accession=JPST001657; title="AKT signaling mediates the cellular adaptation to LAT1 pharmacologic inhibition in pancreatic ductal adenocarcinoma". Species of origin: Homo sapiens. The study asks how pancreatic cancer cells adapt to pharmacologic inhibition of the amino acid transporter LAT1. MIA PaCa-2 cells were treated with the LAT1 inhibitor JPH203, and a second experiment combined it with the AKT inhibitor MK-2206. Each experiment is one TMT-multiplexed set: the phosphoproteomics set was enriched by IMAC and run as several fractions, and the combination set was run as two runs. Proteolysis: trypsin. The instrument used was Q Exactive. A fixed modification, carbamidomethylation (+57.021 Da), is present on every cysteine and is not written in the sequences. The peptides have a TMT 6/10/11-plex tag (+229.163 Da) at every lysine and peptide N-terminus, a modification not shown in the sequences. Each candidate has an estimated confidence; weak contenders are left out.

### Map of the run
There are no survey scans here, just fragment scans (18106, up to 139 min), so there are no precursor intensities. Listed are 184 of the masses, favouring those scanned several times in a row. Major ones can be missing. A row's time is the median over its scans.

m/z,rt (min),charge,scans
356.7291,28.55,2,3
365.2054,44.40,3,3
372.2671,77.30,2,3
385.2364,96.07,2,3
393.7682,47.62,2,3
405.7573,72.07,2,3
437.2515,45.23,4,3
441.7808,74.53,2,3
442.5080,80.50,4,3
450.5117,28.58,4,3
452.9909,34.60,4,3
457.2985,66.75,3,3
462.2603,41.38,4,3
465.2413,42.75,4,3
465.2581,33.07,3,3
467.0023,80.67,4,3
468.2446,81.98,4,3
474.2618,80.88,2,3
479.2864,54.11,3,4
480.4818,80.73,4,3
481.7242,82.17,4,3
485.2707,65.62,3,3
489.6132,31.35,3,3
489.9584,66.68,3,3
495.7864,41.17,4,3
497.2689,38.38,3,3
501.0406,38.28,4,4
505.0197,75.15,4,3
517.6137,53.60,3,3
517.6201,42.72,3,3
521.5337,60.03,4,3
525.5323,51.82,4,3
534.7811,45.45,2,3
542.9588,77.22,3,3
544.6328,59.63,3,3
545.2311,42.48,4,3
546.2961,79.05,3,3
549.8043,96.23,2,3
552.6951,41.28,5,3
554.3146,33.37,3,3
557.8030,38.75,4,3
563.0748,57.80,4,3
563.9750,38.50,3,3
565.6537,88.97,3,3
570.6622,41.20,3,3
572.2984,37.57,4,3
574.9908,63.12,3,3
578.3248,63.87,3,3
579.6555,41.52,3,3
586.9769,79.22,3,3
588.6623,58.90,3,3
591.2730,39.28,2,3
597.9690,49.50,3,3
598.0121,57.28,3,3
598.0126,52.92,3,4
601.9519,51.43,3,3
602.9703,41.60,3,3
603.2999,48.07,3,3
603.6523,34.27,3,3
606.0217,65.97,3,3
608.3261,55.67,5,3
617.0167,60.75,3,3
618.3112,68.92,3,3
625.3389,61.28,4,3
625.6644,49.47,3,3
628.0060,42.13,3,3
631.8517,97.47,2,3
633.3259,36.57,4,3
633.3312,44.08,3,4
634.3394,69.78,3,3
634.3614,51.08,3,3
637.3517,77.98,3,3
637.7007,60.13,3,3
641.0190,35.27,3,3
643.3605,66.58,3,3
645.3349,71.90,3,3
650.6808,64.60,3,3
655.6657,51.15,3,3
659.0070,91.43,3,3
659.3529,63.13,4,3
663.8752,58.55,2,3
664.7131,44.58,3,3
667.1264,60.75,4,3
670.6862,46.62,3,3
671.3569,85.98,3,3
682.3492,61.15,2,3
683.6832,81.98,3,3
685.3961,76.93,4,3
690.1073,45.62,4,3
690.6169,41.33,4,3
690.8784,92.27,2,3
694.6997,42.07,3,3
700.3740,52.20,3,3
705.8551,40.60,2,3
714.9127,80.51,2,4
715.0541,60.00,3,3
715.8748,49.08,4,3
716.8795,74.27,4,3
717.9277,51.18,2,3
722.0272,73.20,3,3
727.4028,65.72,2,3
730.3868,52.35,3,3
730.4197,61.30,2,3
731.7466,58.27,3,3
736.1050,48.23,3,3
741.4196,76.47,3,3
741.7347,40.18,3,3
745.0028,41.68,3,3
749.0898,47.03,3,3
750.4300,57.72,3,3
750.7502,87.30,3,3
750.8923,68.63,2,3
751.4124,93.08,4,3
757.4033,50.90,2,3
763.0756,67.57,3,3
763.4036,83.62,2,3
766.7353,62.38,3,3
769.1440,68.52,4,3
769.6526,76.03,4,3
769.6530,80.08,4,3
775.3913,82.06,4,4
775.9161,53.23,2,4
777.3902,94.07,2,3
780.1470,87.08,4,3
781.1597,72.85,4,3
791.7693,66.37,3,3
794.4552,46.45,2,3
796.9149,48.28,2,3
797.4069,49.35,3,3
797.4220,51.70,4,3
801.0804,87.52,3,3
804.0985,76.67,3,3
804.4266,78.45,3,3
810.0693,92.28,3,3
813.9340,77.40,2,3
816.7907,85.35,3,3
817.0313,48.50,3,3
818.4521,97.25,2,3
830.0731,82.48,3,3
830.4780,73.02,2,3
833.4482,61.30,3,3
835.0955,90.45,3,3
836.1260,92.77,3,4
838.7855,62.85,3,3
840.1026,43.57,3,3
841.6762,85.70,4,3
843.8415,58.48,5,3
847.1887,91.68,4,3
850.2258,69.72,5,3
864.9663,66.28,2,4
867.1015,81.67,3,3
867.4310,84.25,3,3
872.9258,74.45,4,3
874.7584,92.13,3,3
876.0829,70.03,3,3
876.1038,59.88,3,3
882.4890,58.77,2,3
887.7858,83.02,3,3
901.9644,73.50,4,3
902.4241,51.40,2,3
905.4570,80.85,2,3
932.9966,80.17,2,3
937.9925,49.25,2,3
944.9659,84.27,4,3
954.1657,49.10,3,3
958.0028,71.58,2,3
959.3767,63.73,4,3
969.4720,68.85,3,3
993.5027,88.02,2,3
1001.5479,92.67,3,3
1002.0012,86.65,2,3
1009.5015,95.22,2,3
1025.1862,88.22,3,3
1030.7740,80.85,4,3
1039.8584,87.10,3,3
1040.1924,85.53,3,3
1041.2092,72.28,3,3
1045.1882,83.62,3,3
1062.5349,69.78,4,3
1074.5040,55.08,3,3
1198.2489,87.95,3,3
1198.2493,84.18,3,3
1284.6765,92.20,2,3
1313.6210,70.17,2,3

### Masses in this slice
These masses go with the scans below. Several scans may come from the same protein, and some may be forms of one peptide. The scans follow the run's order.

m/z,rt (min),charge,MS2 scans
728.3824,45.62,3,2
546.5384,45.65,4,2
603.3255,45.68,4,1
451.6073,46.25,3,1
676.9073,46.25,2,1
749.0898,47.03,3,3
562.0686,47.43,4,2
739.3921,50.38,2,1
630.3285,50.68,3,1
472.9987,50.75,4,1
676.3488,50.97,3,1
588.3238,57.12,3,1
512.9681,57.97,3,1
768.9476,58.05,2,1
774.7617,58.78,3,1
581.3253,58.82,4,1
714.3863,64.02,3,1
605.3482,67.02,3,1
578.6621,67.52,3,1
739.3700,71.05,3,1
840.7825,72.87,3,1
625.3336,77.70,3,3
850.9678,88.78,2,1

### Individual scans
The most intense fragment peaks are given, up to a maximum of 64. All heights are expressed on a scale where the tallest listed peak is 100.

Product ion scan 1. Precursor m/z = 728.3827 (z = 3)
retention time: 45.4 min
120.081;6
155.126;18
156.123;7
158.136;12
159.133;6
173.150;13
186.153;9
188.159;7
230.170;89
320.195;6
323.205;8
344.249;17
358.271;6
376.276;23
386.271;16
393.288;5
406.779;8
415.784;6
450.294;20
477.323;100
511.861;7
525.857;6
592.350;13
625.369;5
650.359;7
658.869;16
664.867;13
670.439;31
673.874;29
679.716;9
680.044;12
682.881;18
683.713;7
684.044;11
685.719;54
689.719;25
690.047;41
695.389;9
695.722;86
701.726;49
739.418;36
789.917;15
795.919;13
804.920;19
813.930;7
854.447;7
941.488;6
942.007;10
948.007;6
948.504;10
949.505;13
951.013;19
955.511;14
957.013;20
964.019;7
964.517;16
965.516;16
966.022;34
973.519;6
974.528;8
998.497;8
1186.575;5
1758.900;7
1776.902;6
Rank 1: RKSS[Phospho]TSGSDFDTK, probability 60%; alternatively RKS[Phospho]STSGSDFDTK, probability 35%
The peaks do not settle the modification site.
Source protein: Transcriptional regulator ATRX (ATRX, P46100)
Fragment assignments (best match): 376.28 -> y1; 477.32 -> y2; 592.35 -> y3; 739.42 -> y4; 854.45 -> y5; 998.50 -> y7; 1186.58 -> y9; 386.27 -> b1; 415.78 -> b3^2+; 406.78 -> b3-18^2+; 450.29 -> b4-98^2+; 673.87 -> b9-98^2+; 804.92 -> b11-98^2+; 695.72 -> precursor-98^3+; 120.08 -> immonium F; 230.17 -> tag ion

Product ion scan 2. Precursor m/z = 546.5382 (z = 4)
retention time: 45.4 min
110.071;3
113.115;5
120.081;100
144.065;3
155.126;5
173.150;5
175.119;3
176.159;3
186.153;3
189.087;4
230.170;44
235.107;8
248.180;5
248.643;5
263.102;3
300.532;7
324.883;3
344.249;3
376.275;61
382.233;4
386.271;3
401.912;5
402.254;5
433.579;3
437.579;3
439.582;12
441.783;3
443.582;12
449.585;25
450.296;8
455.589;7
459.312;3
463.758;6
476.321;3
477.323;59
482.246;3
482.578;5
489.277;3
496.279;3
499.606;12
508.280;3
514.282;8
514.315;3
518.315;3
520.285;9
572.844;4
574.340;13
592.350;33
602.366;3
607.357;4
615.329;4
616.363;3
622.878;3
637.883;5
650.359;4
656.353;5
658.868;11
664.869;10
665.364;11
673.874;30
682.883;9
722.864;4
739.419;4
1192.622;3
Rank 1: RKSS[Phospho]TSGSDFDTK, probability 55%; alternatively RKS[Phospho]STSGSDFDTK, probability 35%
The peaks do not settle the modification site.
Source protein: Transcriptional regulator ATRX (ATRX, P46100)
Fragment assignments (best match): 376.28 -> y1; 477.32 -> y2; 592.35 -> y3; 739.42 -> y4; 386.27 -> b1; 722.86 -> b9^2+; 482.25 -> b9^3+; 459.31 -> y2-18; 574.34 -> y3-18; 450.30 -> b4-98^2+; 572.84 -> b7-98^2+; 616.36 -> b8-98^2+; 673.87 -> b9-98^2+; 189.09 -> int TS; 235.11 -> int DF-28; 263.10 -> int DF; 120.08 -> immonium F; 230.17 -> tag ion; 482.58 -> b9^3+ 13C

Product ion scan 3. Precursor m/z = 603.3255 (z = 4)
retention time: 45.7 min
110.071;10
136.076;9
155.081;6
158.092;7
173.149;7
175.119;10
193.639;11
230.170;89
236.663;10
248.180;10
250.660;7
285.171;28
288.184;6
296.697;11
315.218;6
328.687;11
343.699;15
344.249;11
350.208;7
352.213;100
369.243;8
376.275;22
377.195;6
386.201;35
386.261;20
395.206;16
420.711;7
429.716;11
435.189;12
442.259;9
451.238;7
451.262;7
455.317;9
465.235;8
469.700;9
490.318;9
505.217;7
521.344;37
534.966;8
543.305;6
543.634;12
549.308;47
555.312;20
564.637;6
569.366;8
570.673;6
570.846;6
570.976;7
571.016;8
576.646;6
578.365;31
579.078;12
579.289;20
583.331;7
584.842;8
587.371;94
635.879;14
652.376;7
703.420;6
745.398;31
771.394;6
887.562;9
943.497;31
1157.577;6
Rank 1: RNS[Phospho]SDSAIDNPKPNK, probability 95%; alternatively RNSS[Phospho]DSAIDNPKPNK, probability 5%
The peaks do not settle the modification site.
Source protein: Transcriptional regulator ATRX (ATRX, P46100)
Fragment assignments (best match): 376.28 -> y1; 490.32 -> y2; 587.37 -> y3; 521.34 -> y5^2+; 578.37 -> y6^2+; 635.88 -> y7^2+; 193.64 -> b1^2+; 250.66 -> b2^2+; 435.19 -> b5^2+; 285.17 -> b3-98^2+; 328.69 -> b4-98^2+; 771.39 -> b5-98; 386.20 -> b5-98^2+; 429.72 -> b6-98^2+; 469.70 -> b6-18^2+; 465.24 -> b7-98^2+; 505.22 -> b7-18^2+; 1157.58 -> b9-98; 579.29 -> b9-98^2+; 230.17 -> tag ion

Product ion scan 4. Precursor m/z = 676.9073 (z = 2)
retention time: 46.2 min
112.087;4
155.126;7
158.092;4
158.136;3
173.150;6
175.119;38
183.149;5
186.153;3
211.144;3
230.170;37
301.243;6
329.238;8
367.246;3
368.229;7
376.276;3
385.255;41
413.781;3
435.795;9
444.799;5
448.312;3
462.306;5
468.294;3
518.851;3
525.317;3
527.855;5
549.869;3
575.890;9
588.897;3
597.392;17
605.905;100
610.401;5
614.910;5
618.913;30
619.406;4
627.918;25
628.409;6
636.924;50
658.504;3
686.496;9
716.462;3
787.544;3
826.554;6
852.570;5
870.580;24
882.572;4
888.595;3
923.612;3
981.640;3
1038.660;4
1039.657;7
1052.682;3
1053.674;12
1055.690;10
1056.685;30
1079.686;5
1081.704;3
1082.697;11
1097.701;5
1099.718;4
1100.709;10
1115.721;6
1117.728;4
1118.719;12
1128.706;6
Rank 1: VKTT[Phospho]PLR, probability 99%
Source protein: Transcriptional regulator ATRX (ATRX, P46100)
Fragment assignments: 175.12 -> y1; 385.26 -> y3; 329.24 -> b1; 686.50 -> b2; 787.54 -> b3; 158.09 -> y1-17; 367.25 -> y3-18; 368.23 -> y3-17; 468.29 -> y4-98; 870.58 -> b4-98; 435.80 -> b4-98^2+; 301.24 -> a1; 658.50 -> a2; 627.92 -> precursor-98^2+; 112.09 -> immonium R-17; 230.17 -> tag ion

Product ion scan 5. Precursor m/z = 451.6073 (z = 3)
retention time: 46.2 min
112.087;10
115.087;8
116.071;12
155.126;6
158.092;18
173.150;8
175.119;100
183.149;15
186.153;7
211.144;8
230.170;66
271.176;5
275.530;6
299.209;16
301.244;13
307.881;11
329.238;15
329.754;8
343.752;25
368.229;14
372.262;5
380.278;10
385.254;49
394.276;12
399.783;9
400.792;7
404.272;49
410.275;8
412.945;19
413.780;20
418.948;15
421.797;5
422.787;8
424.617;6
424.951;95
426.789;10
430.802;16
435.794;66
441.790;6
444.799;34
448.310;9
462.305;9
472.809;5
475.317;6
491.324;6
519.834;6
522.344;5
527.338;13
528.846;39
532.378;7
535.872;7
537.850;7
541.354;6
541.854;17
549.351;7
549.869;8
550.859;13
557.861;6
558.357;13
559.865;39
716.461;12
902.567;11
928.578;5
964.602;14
Same neutral mass as scan 4, at another charge and at about the same time. Shared peaks include scan 4's b1, y1 and y3.
Rank 1: VKTT[Phospho]PLR, probability 95%
Source protein: Transcriptional regulator ATRX (ATRX, P46100)
Fragment assignments: 175.12 -> y1; 385.25 -> y3; 329.24 -> b1; 343.75 -> b2^2+; 394.28 -> b3^2+; 158.09 -> y1-17; 271.18 -> y2-17; 368.23 -> y3-17; 435.79 -> b4-98^2+; 301.24 -> a1; 418.95 -> precursor-98^3+; 112.09 -> immonium R-17; 230.17 -> tag ion

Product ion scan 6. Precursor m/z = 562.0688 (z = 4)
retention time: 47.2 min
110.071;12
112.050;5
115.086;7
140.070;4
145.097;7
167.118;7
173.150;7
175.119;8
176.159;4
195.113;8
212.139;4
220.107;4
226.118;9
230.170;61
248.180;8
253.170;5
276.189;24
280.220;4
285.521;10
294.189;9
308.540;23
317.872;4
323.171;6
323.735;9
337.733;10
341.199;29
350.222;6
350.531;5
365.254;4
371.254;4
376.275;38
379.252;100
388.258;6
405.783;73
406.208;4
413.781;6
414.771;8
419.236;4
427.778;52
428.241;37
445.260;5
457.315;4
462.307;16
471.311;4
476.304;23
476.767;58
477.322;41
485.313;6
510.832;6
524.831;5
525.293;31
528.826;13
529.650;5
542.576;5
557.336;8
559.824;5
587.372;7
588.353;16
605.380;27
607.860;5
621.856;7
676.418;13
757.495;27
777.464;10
Rank 1: SKT[Phospho]PPPPPQTAQTK, probability 95%
Source protein: Adenomatous polyposis coli protein (APC, P25054)
Fragment assignments: 376.28 -> y1; 477.32 -> y2; 605.38 -> y3; 676.42 -> y4; 777.46 -> y5; 337.73 -> b2^2+; 428.24 -> b3^2+; 476.77 -> b4^2+; 525.29 -> b5^2+; 587.37 -> y3-18; 588.35 -> y3-17; 294.19 -> y3-18^2+; 757.50 -> b3-98; 379.25 -> b3-98^2+; 419.24 -> b3-18^2+; 427.78 -> b4-98^2+; 476.30 -> b5-98^2+; 524.83 -> b6-98^2+; 167.12 -> int PP-28; 195.11 -> int PP; 226.12 -> int PQ; 323.17 -> int PPQ; 230.17 -> tag ion

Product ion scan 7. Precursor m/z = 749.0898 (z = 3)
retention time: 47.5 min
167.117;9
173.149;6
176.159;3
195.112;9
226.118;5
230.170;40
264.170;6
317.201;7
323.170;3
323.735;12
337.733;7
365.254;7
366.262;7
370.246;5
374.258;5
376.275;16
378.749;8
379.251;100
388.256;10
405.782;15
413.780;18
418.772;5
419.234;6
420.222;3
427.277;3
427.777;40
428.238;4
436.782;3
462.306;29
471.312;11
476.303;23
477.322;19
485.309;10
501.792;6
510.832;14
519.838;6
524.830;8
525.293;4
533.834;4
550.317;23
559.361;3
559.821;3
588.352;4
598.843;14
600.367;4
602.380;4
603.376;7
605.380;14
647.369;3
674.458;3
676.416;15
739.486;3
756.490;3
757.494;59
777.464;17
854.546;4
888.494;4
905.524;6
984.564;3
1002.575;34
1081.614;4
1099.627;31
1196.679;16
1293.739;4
The same neutral mass as scan 6, at another charge and at about the same time. Shared peaks include scan 6's b2^2+, b3^2+, b5^2+, y1, y2, y3, y4 and y5.
Rank 1: SKT[Phospho]PPPPPQTAQTK, probability 99%
Source protein: Adenomatous polyposis coli protein (APC, P25054)
Fragment assignments: 376.28 -> y1; 477.32 -> y2; 605.38 -> y3; 676.42 -> y4; 777.46 -> y5; 905.52 -> y6; 1002.58 -> y7; 501.79 -> y7^2+; 1099.63 -> y8; 550.32 -> y8^2+; 1196.68 -> y9; 598.84 -> y9^2+; 1293.74 -> y10; 647.37 -> y10^2+; 317.20 -> b1; 674.46 -> b2; 337.73 -> b2^2+; 428.24 -> b3^2+; 525.29 -> b5^2+; 588.35 -> y3-17; 888.49 -> y6-17; 984.56 -> y7-18; 1081.61 -> y8-18; 757.49 -> b3-98; 379.25 -> b3-98^2+; 419.23 -> b3-18^2+; 854.55 -> b4-98; 427.78 -> b4-98^2+; 476.30 -> b5-98^2+; 524.83 -> b6-98^2+; 167.12 -> int PP-28; 195.11 -> int PP; 226.12 -> int PQ; 323.17 -> int PPQ; 420.22 -> int PPPQ; 230.17 -> tag ion

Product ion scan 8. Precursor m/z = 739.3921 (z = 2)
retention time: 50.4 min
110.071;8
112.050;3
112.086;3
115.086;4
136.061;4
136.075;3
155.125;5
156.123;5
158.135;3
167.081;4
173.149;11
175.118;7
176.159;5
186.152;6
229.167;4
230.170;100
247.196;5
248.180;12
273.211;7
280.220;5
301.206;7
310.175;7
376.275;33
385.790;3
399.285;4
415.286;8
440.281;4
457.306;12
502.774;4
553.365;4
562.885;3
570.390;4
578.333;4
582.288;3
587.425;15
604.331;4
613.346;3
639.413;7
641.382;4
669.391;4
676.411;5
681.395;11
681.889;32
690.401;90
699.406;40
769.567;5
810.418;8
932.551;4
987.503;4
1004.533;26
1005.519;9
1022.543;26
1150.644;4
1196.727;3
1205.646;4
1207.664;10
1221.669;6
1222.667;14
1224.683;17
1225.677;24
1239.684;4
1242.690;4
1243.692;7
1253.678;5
Rank 1: ARLS[Phospho]YSDK, probability 95%
Source protein: Protein kinase C delta type (PRKCD, Q05655)
Fragment assignments: 376.28 -> y1; 578.33 -> y3; 301.21 -> b1; 457.31 -> b2; 570.39 -> b3; 810.42 -> y5-98; 440.28 -> b2-17; 553.37 -> b3-17; 639.41 -> b4-98; 1004.53 -> b7-98; 502.77 -> b7-98^2+; 273.21 -> a1; 690.40 -> precursor-98^2+; 112.09 -> immonium R-17; 136.08 -> immonium Y; 230.17 -> tag ion

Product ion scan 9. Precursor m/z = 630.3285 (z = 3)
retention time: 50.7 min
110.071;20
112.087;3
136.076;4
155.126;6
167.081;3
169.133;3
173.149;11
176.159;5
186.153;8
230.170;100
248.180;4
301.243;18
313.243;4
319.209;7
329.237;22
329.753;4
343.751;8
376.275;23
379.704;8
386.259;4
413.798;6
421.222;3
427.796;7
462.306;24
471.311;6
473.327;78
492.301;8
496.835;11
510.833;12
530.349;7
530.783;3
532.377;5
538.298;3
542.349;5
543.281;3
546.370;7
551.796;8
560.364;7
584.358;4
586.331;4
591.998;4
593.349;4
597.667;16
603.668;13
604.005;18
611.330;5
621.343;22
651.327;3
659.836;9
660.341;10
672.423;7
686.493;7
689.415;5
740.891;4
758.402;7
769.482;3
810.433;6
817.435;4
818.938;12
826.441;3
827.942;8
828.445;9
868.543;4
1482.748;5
Rank 1: VYEHTSRFS[Phospho]PK, probability 90%
Source protein: Transcriptional regulator ATRX (ATRX, P46100)
Fragment assignments: 376.28 -> y1; 473.33 -> y2; 329.24 -> b1; 492.30 -> b2; 621.34 -> b3; 758.40 -> b4; 379.70 -> b4^2+; 551.80 -> b7^2+; 542.35 -> y3-98; 689.42 -> y4-98; 421.22 -> b5-18^2+; 543.28 -> b7-17^2+; 659.84 -> b9-98^2+; 301.24 -> a1; 593.35 -> a3; 597.67 -> precursor-98^3+; 110.07 -> immonium H; 112.09 -> immonium R-17; 136.08 -> immonium Y; 230.17 -> tag ion; 660.34 -> b9-98^2+ 13C

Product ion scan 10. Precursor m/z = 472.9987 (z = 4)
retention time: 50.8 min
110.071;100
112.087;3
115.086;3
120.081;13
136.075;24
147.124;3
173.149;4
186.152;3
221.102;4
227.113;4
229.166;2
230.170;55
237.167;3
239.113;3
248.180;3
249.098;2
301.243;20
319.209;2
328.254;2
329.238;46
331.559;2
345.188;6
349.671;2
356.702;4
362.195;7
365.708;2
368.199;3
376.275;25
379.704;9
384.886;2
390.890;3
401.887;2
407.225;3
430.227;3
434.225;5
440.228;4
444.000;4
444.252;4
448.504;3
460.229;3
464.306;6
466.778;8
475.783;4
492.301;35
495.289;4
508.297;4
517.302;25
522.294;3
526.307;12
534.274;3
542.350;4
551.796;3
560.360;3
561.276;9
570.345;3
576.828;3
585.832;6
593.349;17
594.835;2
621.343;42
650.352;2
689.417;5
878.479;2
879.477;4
Same neutral mass as scan 9, at another charge and at about the same time. Recurring here: scan 9's b1, b2, b3, b4^2+, b7^2+ and y1.
Rank 1: VYEHTSRFS[Phospho]PK, probability 90%; alternatively VYEHTS[Phospho]RFSPK, probability 10%
The peaks do not settle the modification site.
Source protein: Transcriptional regulator ATRX (ATRX, P46100)
Fragment assignments (best match): 376.28 -> y1; 237.17 -> y2^2+; 329.24 -> b1; 492.30 -> b2; 621.34 -> b3; 379.70 -> b4^2+; 430.23 -> b5^2+; 551.80 -> b7^2+; 368.20 -> b7^3+; 542.35 -> y3-98; 689.42 -> y4-98; 466.78 -> y6-98^2+; 517.30 -> y7-98^2+; 585.83 -> y8-98^2+; 650.35 -> y9-98^2+; 301.24 -> a1; 464.31 -> a2; 593.35 -> a3; 448.50 -> precursor-98^4+; 221.10 -> int HT-18; 239.11 -> int HT; 345.19 -> int TSR; 110.07 -> immonium H; 112.09 -> immonium R-17; 120.08 -> immonium F; 136.08 -> immonium Y; 230.17 -> tag ion

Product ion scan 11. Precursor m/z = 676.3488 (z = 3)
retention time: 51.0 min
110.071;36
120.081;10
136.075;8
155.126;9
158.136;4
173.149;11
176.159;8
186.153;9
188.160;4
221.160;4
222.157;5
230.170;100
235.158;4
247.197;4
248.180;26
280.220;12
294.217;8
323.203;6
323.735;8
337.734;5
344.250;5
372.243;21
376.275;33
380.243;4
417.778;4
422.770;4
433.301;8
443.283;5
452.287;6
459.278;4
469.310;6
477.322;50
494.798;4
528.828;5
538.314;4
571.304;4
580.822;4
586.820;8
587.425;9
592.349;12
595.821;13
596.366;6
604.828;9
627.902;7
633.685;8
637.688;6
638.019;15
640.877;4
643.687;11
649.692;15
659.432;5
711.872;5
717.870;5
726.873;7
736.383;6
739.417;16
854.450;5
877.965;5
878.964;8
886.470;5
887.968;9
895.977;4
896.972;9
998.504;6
Rank 1: KSS[Phospho]TSGSDFDTK, probability 90%
Source protein: Transcriptional regulator ATRX (ATRX, P46100)
Fragment assignments: 376.28 -> y1; 477.32 -> y2; 592.35 -> y3; 739.42 -> y4; 854.45 -> y5; 998.50 -> y7; 587.43 -> b1; 294.22 -> b1^2+; 337.73 -> b2^2+; 372.24 -> b3-98^2+; 422.77 -> b4-98^2+; 494.80 -> b6-98^2+; 538.31 -> b7-98^2+; 595.82 -> b8-98^2+; 726.87 -> b10-98^2+; 643.69 -> precursor-98^3+; 120.08 -> immonium F; 230.17 -> tag ion

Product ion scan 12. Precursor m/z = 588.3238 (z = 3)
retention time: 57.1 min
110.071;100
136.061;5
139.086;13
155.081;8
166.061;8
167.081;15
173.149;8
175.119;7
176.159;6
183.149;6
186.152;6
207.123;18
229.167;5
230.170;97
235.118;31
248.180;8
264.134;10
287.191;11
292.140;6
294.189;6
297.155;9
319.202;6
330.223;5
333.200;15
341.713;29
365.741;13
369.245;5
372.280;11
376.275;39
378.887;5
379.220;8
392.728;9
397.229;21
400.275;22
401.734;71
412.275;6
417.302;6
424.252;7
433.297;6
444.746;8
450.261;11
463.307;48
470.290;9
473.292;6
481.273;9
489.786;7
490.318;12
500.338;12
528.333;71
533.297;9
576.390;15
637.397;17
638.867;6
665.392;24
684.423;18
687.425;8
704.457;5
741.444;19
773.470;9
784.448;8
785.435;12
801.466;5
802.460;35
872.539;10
Rank 1: GLQHQVS[Phospho]QISK, probability 99%
Source protein: Centrosomal protein of 128 kDa (CEP128, Q6ZU80)
Fragment assignments: 376.28 -> y1; 463.31 -> y2; 576.39 -> y3; 287.19 -> b1; 400.28 -> b2; 528.33 -> b3; 665.39 -> b4; 333.20 -> b4^2+; 397.23 -> b5^2+; 687.43 -> y4-17; 773.47 -> y5-98; 872.54 -> y6-98; 481.27 -> b7-98^2+; 372.28 -> a2; 500.34 -> a3; 637.40 -> a4; 110.07 -> immonium H; 230.17 -> tag ion

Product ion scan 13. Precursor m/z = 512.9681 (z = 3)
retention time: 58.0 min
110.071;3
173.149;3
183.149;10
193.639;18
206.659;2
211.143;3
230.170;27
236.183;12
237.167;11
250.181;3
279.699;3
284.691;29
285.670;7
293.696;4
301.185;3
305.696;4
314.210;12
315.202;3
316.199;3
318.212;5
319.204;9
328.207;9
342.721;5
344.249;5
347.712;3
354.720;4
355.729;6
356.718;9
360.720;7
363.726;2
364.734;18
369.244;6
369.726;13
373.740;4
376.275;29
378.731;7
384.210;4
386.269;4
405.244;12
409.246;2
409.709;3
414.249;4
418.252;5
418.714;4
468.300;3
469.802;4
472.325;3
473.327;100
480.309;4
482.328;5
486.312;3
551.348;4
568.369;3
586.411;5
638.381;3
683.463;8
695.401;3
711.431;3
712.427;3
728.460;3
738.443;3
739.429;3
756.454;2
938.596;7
Rank 1: RLS[Phospho]STPLPK, probability 75%; alternatively RLSS[Phospho]TPLPK, probability 20%
The peaks do not settle the modification site.
Source protein: Centriole and centriolar satellite protein OFD1 (OFD1, O75665)
Fragment assignments (best match): 376.28 -> y1; 473.33 -> y2; 237.17 -> y2^2+; 586.41 -> y3; 683.46 -> y4; 386.27 -> b1; 193.64 -> b1^2+; 250.18 -> b2^2+; 482.33 -> b2-17; 568.37 -> b3-98; 284.69 -> b3-98^2+; 328.21 -> b4-98^2+; 756.45 -> b5-98; 378.73 -> b5-98^2+; 418.71 -> b5-18^2+; 480.31 -> precursor-98^3+; 183.15 -> int PL-28; 211.14 -> int PL; 409.25 -> int TPLP; 230.17 -> tag ion

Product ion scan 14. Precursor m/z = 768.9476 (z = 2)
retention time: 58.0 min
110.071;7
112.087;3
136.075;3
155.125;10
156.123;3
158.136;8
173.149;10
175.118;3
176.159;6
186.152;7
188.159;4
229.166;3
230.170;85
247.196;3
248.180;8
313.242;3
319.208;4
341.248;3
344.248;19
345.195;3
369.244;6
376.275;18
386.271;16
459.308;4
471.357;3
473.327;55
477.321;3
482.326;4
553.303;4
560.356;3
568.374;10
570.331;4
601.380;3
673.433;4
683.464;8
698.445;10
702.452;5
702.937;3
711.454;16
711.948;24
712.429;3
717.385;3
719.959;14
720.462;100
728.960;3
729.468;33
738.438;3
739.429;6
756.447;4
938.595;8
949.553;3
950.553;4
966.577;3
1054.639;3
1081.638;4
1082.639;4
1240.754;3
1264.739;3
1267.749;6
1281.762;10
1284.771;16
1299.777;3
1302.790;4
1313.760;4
Rank 1: RLSST[Phospho]PLPK, probability 40%; alternatively RLS[Phospho]STPLPK, probability 35%; alternatively RLSS[Phospho]TPLPK, probability 20%
The peaks do not settle the modification site.
Source protein: Centriole and centriolar satellite protein OFD1 (OFD1, O75665)
Fragment assignments (best match): 376.28 -> y1; 473.33 -> y2; 683.46 -> y4; 386.27 -> b1; 482.33 -> b2-17; 568.37 -> b3-18; 756.45 -> b5-98; 966.58 -> b7-98; 471.36 -> a2; 719.96 -> precursor-98^2+; 112.09 -> immonium R-17; 230.17 -> tag ion

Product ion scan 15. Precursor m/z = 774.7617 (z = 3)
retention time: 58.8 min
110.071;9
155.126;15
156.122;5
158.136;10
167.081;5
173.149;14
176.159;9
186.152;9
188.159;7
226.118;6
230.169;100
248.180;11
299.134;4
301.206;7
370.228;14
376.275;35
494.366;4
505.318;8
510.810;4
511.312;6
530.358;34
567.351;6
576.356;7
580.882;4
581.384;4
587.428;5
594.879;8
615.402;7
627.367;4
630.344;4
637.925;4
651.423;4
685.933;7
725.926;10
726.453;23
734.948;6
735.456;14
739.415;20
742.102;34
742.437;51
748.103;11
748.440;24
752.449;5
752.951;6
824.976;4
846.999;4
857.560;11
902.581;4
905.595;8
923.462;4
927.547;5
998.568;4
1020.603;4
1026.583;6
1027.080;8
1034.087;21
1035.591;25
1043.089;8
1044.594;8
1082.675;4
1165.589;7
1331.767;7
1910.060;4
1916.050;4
Rank 1: KKDELS[Phospho]DYAEK, probability 99%
Source protein: Transcriptional regulator ATRX (ATRX, P46100)
Fragment assignments: 376.28 -> y1; 505.32 -> y2; 576.36 -> y3; 739.42 -> y4; 587.43 -> b1; 530.36 -> b3^2+; 594.88 -> b4^2+; 651.42 -> b5^2+; 923.46 -> y6-98; 1165.59 -> y8-98; 685.93 -> b6-98^2+; 824.98 -> b8-98^2+; 742.10 -> precursor-98^3+; 230.17 -> tag ion; 742.44 -> precursor-98^3+ 13C

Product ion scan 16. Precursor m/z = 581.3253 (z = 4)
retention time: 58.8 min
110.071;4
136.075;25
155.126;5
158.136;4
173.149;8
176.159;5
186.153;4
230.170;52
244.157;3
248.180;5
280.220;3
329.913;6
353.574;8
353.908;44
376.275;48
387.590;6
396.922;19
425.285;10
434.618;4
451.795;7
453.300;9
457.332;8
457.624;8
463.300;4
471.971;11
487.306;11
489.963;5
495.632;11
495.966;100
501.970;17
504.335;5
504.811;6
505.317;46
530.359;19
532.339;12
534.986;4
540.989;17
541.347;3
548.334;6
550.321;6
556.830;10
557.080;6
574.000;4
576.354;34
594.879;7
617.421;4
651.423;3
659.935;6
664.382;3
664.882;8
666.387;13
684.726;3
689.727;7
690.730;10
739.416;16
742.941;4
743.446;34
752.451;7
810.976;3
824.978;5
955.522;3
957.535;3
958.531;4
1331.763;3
The same neutral mass as scan 15, at another charge and at about the same time. Recurring here: that scan's b3^2+, b4^2+, b5^2+, y1, y2, y3 and y4.
Rank 1: KKDELS[Phospho]DYAEK, probability 99%
Source protein: Transcriptional regulator ATRX (ATRX, P46100)
Fragment assignments: 376.28 -> y1; 505.32 -> y2; 576.35 -> y3; 739.42 -> y4; 530.36 -> b3^2+; 353.91 -> b3^3+; 594.88 -> b4^2+; 396.92 -> b4^3+; 651.42 -> b5^2+; 434.62 -> b5^3+; 487.31 -> y2-18; 244.16 -> y2-18^2+; 743.45 -> b7-98^2+; 824.98 -> b8-98^2+; 556.83 -> precursor-98^4+; 136.08 -> immonium Y; 230.17 -> tag ion; 557.08 -> precursor-98^4+ 13C

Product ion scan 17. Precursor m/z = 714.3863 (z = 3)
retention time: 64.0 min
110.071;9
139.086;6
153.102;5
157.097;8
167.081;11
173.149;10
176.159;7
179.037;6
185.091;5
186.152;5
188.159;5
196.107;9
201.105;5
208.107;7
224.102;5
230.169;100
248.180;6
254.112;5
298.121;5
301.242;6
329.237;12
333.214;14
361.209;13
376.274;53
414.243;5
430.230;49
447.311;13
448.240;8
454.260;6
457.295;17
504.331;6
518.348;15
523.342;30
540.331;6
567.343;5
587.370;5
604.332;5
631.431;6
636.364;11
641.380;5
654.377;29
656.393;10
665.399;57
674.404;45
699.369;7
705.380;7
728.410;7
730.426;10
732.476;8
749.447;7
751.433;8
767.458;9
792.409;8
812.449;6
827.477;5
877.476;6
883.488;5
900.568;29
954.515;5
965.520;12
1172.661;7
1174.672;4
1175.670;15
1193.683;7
Rank 1: HSLSIPPVSS[Phospho]PPEQK, probability 70%; alternatively HSLSIPPVS[Phospho]SPPEQK, probability 30%
The peaks do not settle the modification site.
Source protein: Centriole and centriolar satellite protein OFD1 (OFD1, O75665)
Fragment assignments (best match): 376.27 -> y1; 504.33 -> y2; 730.43 -> y4; 827.48 -> y5; 414.24 -> y5^2+; 454.26 -> b2; 567.34 -> b3; 654.38 -> b4; 767.46 -> b5; 636.36 -> b4-18; 749.45 -> b5-18; 110.07 -> immonium H; 230.17 -> tag ion

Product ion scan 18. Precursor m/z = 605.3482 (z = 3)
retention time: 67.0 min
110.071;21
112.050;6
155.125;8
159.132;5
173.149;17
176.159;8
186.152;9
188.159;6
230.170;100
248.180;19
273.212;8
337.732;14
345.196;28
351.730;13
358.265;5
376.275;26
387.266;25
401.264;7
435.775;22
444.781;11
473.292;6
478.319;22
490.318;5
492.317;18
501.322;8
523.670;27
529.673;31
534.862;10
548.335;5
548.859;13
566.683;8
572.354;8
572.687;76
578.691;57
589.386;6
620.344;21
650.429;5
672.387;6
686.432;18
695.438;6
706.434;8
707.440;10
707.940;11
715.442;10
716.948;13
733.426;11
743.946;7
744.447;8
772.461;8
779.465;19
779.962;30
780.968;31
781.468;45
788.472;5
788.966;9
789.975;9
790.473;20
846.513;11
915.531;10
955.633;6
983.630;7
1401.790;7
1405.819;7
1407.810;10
Rank 1: DKVS[Phospho]LIKDE, probability 99%
Source protein: Syntaxin-binding protein 3 (STXBP3, O00186)
Fragment assignments: 620.34 -> y3; 733.43 -> y4; 846.51 -> y5; 345.20 -> b1; 351.73 -> b2^2+; 401.26 -> b3^2+; 915.53 -> y6-98; 686.43 -> y8-98^2+; 435.78 -> b4-98^2+; 983.63 -> b5-98; 492.32 -> b5-98^2+; 548.86 -> b6-98^2+; 572.69 -> precursor-98^3+; 230.17 -> tag ion

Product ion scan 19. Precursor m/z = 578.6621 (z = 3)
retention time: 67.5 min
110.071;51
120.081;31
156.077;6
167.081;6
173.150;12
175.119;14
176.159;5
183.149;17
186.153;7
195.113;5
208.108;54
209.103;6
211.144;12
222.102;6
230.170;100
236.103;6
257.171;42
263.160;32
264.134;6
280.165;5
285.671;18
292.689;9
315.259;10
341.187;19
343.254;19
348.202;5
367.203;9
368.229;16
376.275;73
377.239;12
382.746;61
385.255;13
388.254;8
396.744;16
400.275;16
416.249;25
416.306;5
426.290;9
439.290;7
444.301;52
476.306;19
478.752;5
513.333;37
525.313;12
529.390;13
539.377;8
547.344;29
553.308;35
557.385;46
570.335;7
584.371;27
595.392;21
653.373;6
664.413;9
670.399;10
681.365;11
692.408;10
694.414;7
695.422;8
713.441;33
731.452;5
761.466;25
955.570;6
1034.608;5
Rank 1: LTISS[Phospho]PLEAHK, probability 75%; alternatively LTIS[Phospho]SPLEAHK, probability 10%
The peaks do not settle the modification site.
Source protein: Splicing factor 3B subunit 3 (SF3B3, Q15393)
Fragment assignments (best match): 376.28 -> y1; 513.33 -> y2; 257.17 -> y2^2+; 584.37 -> y3; 292.69 -> y3^2+; 343.25 -> b1; 444.30 -> b2; 557.39 -> b3; 348.20 -> y4-18^2+; 426.29 -> b2-18; 539.38 -> b3-18; 713.44 -> b5-98; 315.26 -> a1; 416.31 -> a2; 529.39 -> a3; 110.07 -> immonium H; 230.17 -> tag ion

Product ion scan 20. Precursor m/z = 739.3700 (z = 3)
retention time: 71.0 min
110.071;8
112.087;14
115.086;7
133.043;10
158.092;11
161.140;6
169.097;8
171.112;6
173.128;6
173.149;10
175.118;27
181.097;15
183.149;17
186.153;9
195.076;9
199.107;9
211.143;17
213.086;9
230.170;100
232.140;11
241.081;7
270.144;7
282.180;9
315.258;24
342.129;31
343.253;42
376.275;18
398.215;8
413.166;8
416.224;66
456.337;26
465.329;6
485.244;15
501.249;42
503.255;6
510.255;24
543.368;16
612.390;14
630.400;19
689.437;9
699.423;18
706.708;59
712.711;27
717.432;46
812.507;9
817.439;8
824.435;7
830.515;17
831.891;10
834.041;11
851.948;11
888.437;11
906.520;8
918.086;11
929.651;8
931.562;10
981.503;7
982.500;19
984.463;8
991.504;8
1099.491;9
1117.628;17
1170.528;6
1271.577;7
Rank 1: LLSSSLTADCSLRS[Phospho]PSGR, probability 95%
Source protein: N-alpha-acetyltransferase 30 (NAA30, Q147X3)
Fragment assignments: 175.12 -> y1; 232.14 -> y2; 416.22 -> y4; 343.25 -> b1; 456.34 -> b2; 543.37 -> b3; 630.40 -> b4; 717.43 -> b5; 830.52 -> b6; 931.56 -> b7; 1117.63 -> b9; 817.44 -> b13^2+; 158.09 -> y1-17; 398.22 -> y4-18; 485.24 -> y5-98; 501.25 -> y9-98^2+; 831.89 -> y16-98^2+; 888.44 -> y17-98^2+; 612.39 -> b4-18; 699.42 -> b5-18; 812.51 -> b6-18; 851.95 -> b14-98^2+; 984.46 -> b16-17^2+; 315.26 -> a1; 689.44 -> a5; 706.71 -> precursor-98^3+; 112.09 -> immonium R-17; 133.04 -> immonium C(cam); 230.17 -> tag ion

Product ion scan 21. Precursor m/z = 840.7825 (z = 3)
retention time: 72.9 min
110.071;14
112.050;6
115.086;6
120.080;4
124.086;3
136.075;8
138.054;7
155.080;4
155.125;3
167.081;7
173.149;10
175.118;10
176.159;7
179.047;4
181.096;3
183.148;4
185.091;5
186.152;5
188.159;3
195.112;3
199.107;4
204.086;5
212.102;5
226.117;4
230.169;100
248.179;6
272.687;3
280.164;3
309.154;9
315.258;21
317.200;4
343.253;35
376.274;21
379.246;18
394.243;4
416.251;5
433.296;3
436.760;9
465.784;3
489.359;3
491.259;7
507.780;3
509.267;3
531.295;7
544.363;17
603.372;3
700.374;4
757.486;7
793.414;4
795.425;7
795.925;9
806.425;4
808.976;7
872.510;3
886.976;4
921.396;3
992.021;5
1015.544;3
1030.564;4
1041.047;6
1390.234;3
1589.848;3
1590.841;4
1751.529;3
Rank 1: LPPNLS[Phospho]PTIEYNDGRPAK, probability 90%
Source protein: Adenomatous polyposis coli protein (APC, P25054)
Fragment assignments: 376.27 -> y1; 544.36 -> y3; 272.69 -> y3^2+; 757.49 -> y5; 379.25 -> y5^2+; 872.51 -> y6; 436.76 -> y6^2+; 1589.85 -> y12; 795.43 -> y12^2+; 343.25 -> b1; 992.02 -> y16-98^2+; 315.26 -> a1; 309.15 -> int PPN; 136.08 -> immonium Y; 230.17 -> tag ion; 795.93 -> y12^2+ 13C; 1590.84 -> y12 13C

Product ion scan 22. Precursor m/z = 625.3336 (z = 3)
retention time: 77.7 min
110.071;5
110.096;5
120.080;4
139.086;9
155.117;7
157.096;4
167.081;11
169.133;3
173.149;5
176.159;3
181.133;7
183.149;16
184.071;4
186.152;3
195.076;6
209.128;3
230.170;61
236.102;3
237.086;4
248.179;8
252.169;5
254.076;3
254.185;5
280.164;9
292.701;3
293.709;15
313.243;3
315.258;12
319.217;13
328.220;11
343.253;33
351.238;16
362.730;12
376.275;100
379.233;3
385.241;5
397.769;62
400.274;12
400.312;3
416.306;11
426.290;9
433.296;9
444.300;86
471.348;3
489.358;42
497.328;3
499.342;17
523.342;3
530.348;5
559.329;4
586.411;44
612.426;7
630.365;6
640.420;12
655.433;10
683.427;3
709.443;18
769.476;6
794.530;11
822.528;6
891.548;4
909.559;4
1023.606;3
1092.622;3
Rank 1: LTPVS[Phospho]LSNS[Phospho]PIK, probability 85%; alternatively LTPVSLS[Phospho]NS[Phospho]PIK, probability 10%
The peaks do not settle the modification site.
Source protein: Transcriptional regulator ATRX (ATRX, P46100)
Fragment assignments (best match): 376.28 -> y1; 489.36 -> y2; 586.41 -> y3; 293.71 -> y3^2+; 343.25 -> b1; 444.30 -> b2; 640.42 -> b4; 471.35 -> y2-18; 655.43 -> y4-98; 328.22 -> y4-98^2+; 769.48 -> y5-98; 385.24 -> y5-98^2+; 426.29 -> b2-18; 523.34 -> b3-18; 709.44 -> b5-98; 822.53 -> b6-98; 909.56 -> b7-98; 1023.61 -> b8-98; 315.26 -> a1; 416.31 -> a2; 612.43 -> a4; 230.17 -> tag ion

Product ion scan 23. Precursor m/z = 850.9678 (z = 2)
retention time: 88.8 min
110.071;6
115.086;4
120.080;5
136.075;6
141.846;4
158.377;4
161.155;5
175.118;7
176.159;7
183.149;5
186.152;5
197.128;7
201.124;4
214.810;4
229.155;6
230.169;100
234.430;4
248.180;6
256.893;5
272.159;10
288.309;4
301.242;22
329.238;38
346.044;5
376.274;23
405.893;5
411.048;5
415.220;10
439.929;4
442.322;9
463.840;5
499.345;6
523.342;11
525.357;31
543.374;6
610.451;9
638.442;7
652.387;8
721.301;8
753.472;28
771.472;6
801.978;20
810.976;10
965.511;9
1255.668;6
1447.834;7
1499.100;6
Rank 1: VLT[Phospho]IDPTEFK, probability 98%
Source protein: Coatomer subunit alpha (COPA, P53621)
Fragment assignments: 376.27 -> y1; 523.34 -> y2; 652.39 -> y3; 965.51 -> y6; 329.24 -> b1; 442.32 -> b2; 525.36 -> b3-98; 638.44 -> b4-98; 753.47 -> b5-98; 301.24 -> a1; 801.98 -> precursor-98^2+; 120.08 -> immonium F; 230.17 -> tag ion

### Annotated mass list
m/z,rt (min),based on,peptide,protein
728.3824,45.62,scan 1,RKSS[Phospho]TSGSDFDTK (site uncertain),ATRX
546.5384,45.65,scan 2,RKSS[Phospho]TSGSDFDTK (site uncertain),ATRX
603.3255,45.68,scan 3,RNS[Phospho]SDSAIDNPKPNK (site uncertain),ATRX
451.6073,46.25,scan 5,VKTT[Phospho]PLR,ATRX
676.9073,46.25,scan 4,VKTT[Phospho]PLR,ATRX
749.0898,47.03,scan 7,SKT[Phospho]PPPPPQTAQTK,APC
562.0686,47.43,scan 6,SKT[Phospho]PPPPPQTAQTK,APC
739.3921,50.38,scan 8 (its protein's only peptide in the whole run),ARLS[Phospho]YSDK,PRKCD (rests on one peptide)
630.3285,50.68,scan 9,VYEHTSRFS[Phospho]PK,ATRX
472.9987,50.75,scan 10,VYEHTSRFS[Phospho]PK (site uncertain),ATRX
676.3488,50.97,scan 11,KSS[Phospho]TSGSDFDTK,ATRX
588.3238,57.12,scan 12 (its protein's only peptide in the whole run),GLQHQVS[Phospho]QISK,CEP128 (rests on one peptide)
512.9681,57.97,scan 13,RLS[Phospho]STPLPK (site uncertain),OFD1
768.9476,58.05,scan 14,RLSST[Phospho]PLPK (site uncertain),OFD1
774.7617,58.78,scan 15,KKDELS[Phospho]DYAEK,ATRX
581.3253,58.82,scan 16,KKDELS[Phospho]DYAEK,ATRX
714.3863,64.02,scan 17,HSLSIPPVSS[Phospho]PPEQK (site uncertain),OFD1
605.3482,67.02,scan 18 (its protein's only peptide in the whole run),DKVS[Phospho]LIKDE,STXBP3 (rests on one peptide)
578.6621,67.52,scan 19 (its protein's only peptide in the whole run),LTISS[Phospho]PLEAHK (site uncertain),SF3B3 (rests on one peptide)
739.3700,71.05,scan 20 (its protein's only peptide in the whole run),LLSSSLTADCSLRS[Phospho]PSGR,NAA30 (rests on one peptide)
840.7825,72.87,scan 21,LPPNLS[Phospho]PTIEYNDGRPAK,APC
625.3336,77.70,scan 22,LTPVS[Phospho]LSNS[Phospho]PIK (site uncertain),ATRX
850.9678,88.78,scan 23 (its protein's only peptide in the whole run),VLT[Phospho]IDPTEFK,COPA (rests on one peptide)

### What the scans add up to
- Scans 1, 2, 3, 4, 5, 9, 10, 11, 15, 16 and 22: 7 peptides of Transcriptional regulator ATRX (ATRX, P46100). These scans cover residues 308-318, 590-601, 659-665, 701-715, 781-793 and 1056-1066 of its 2492 residues.
- Scans 6, 7 and 21: 2 peptides of Adenomatous polyposis coli protein (APC, P25054). These scans cover residues 1436-1449 and 2507-2524 of its 2843 residues.
- Scans 13, 14 and 17: 2 peptides of Centriole and centriolar satellite protein OFD1 (OFD1, O75665). These scans cover residues 733-741 and 780-794 of its 1012 residues.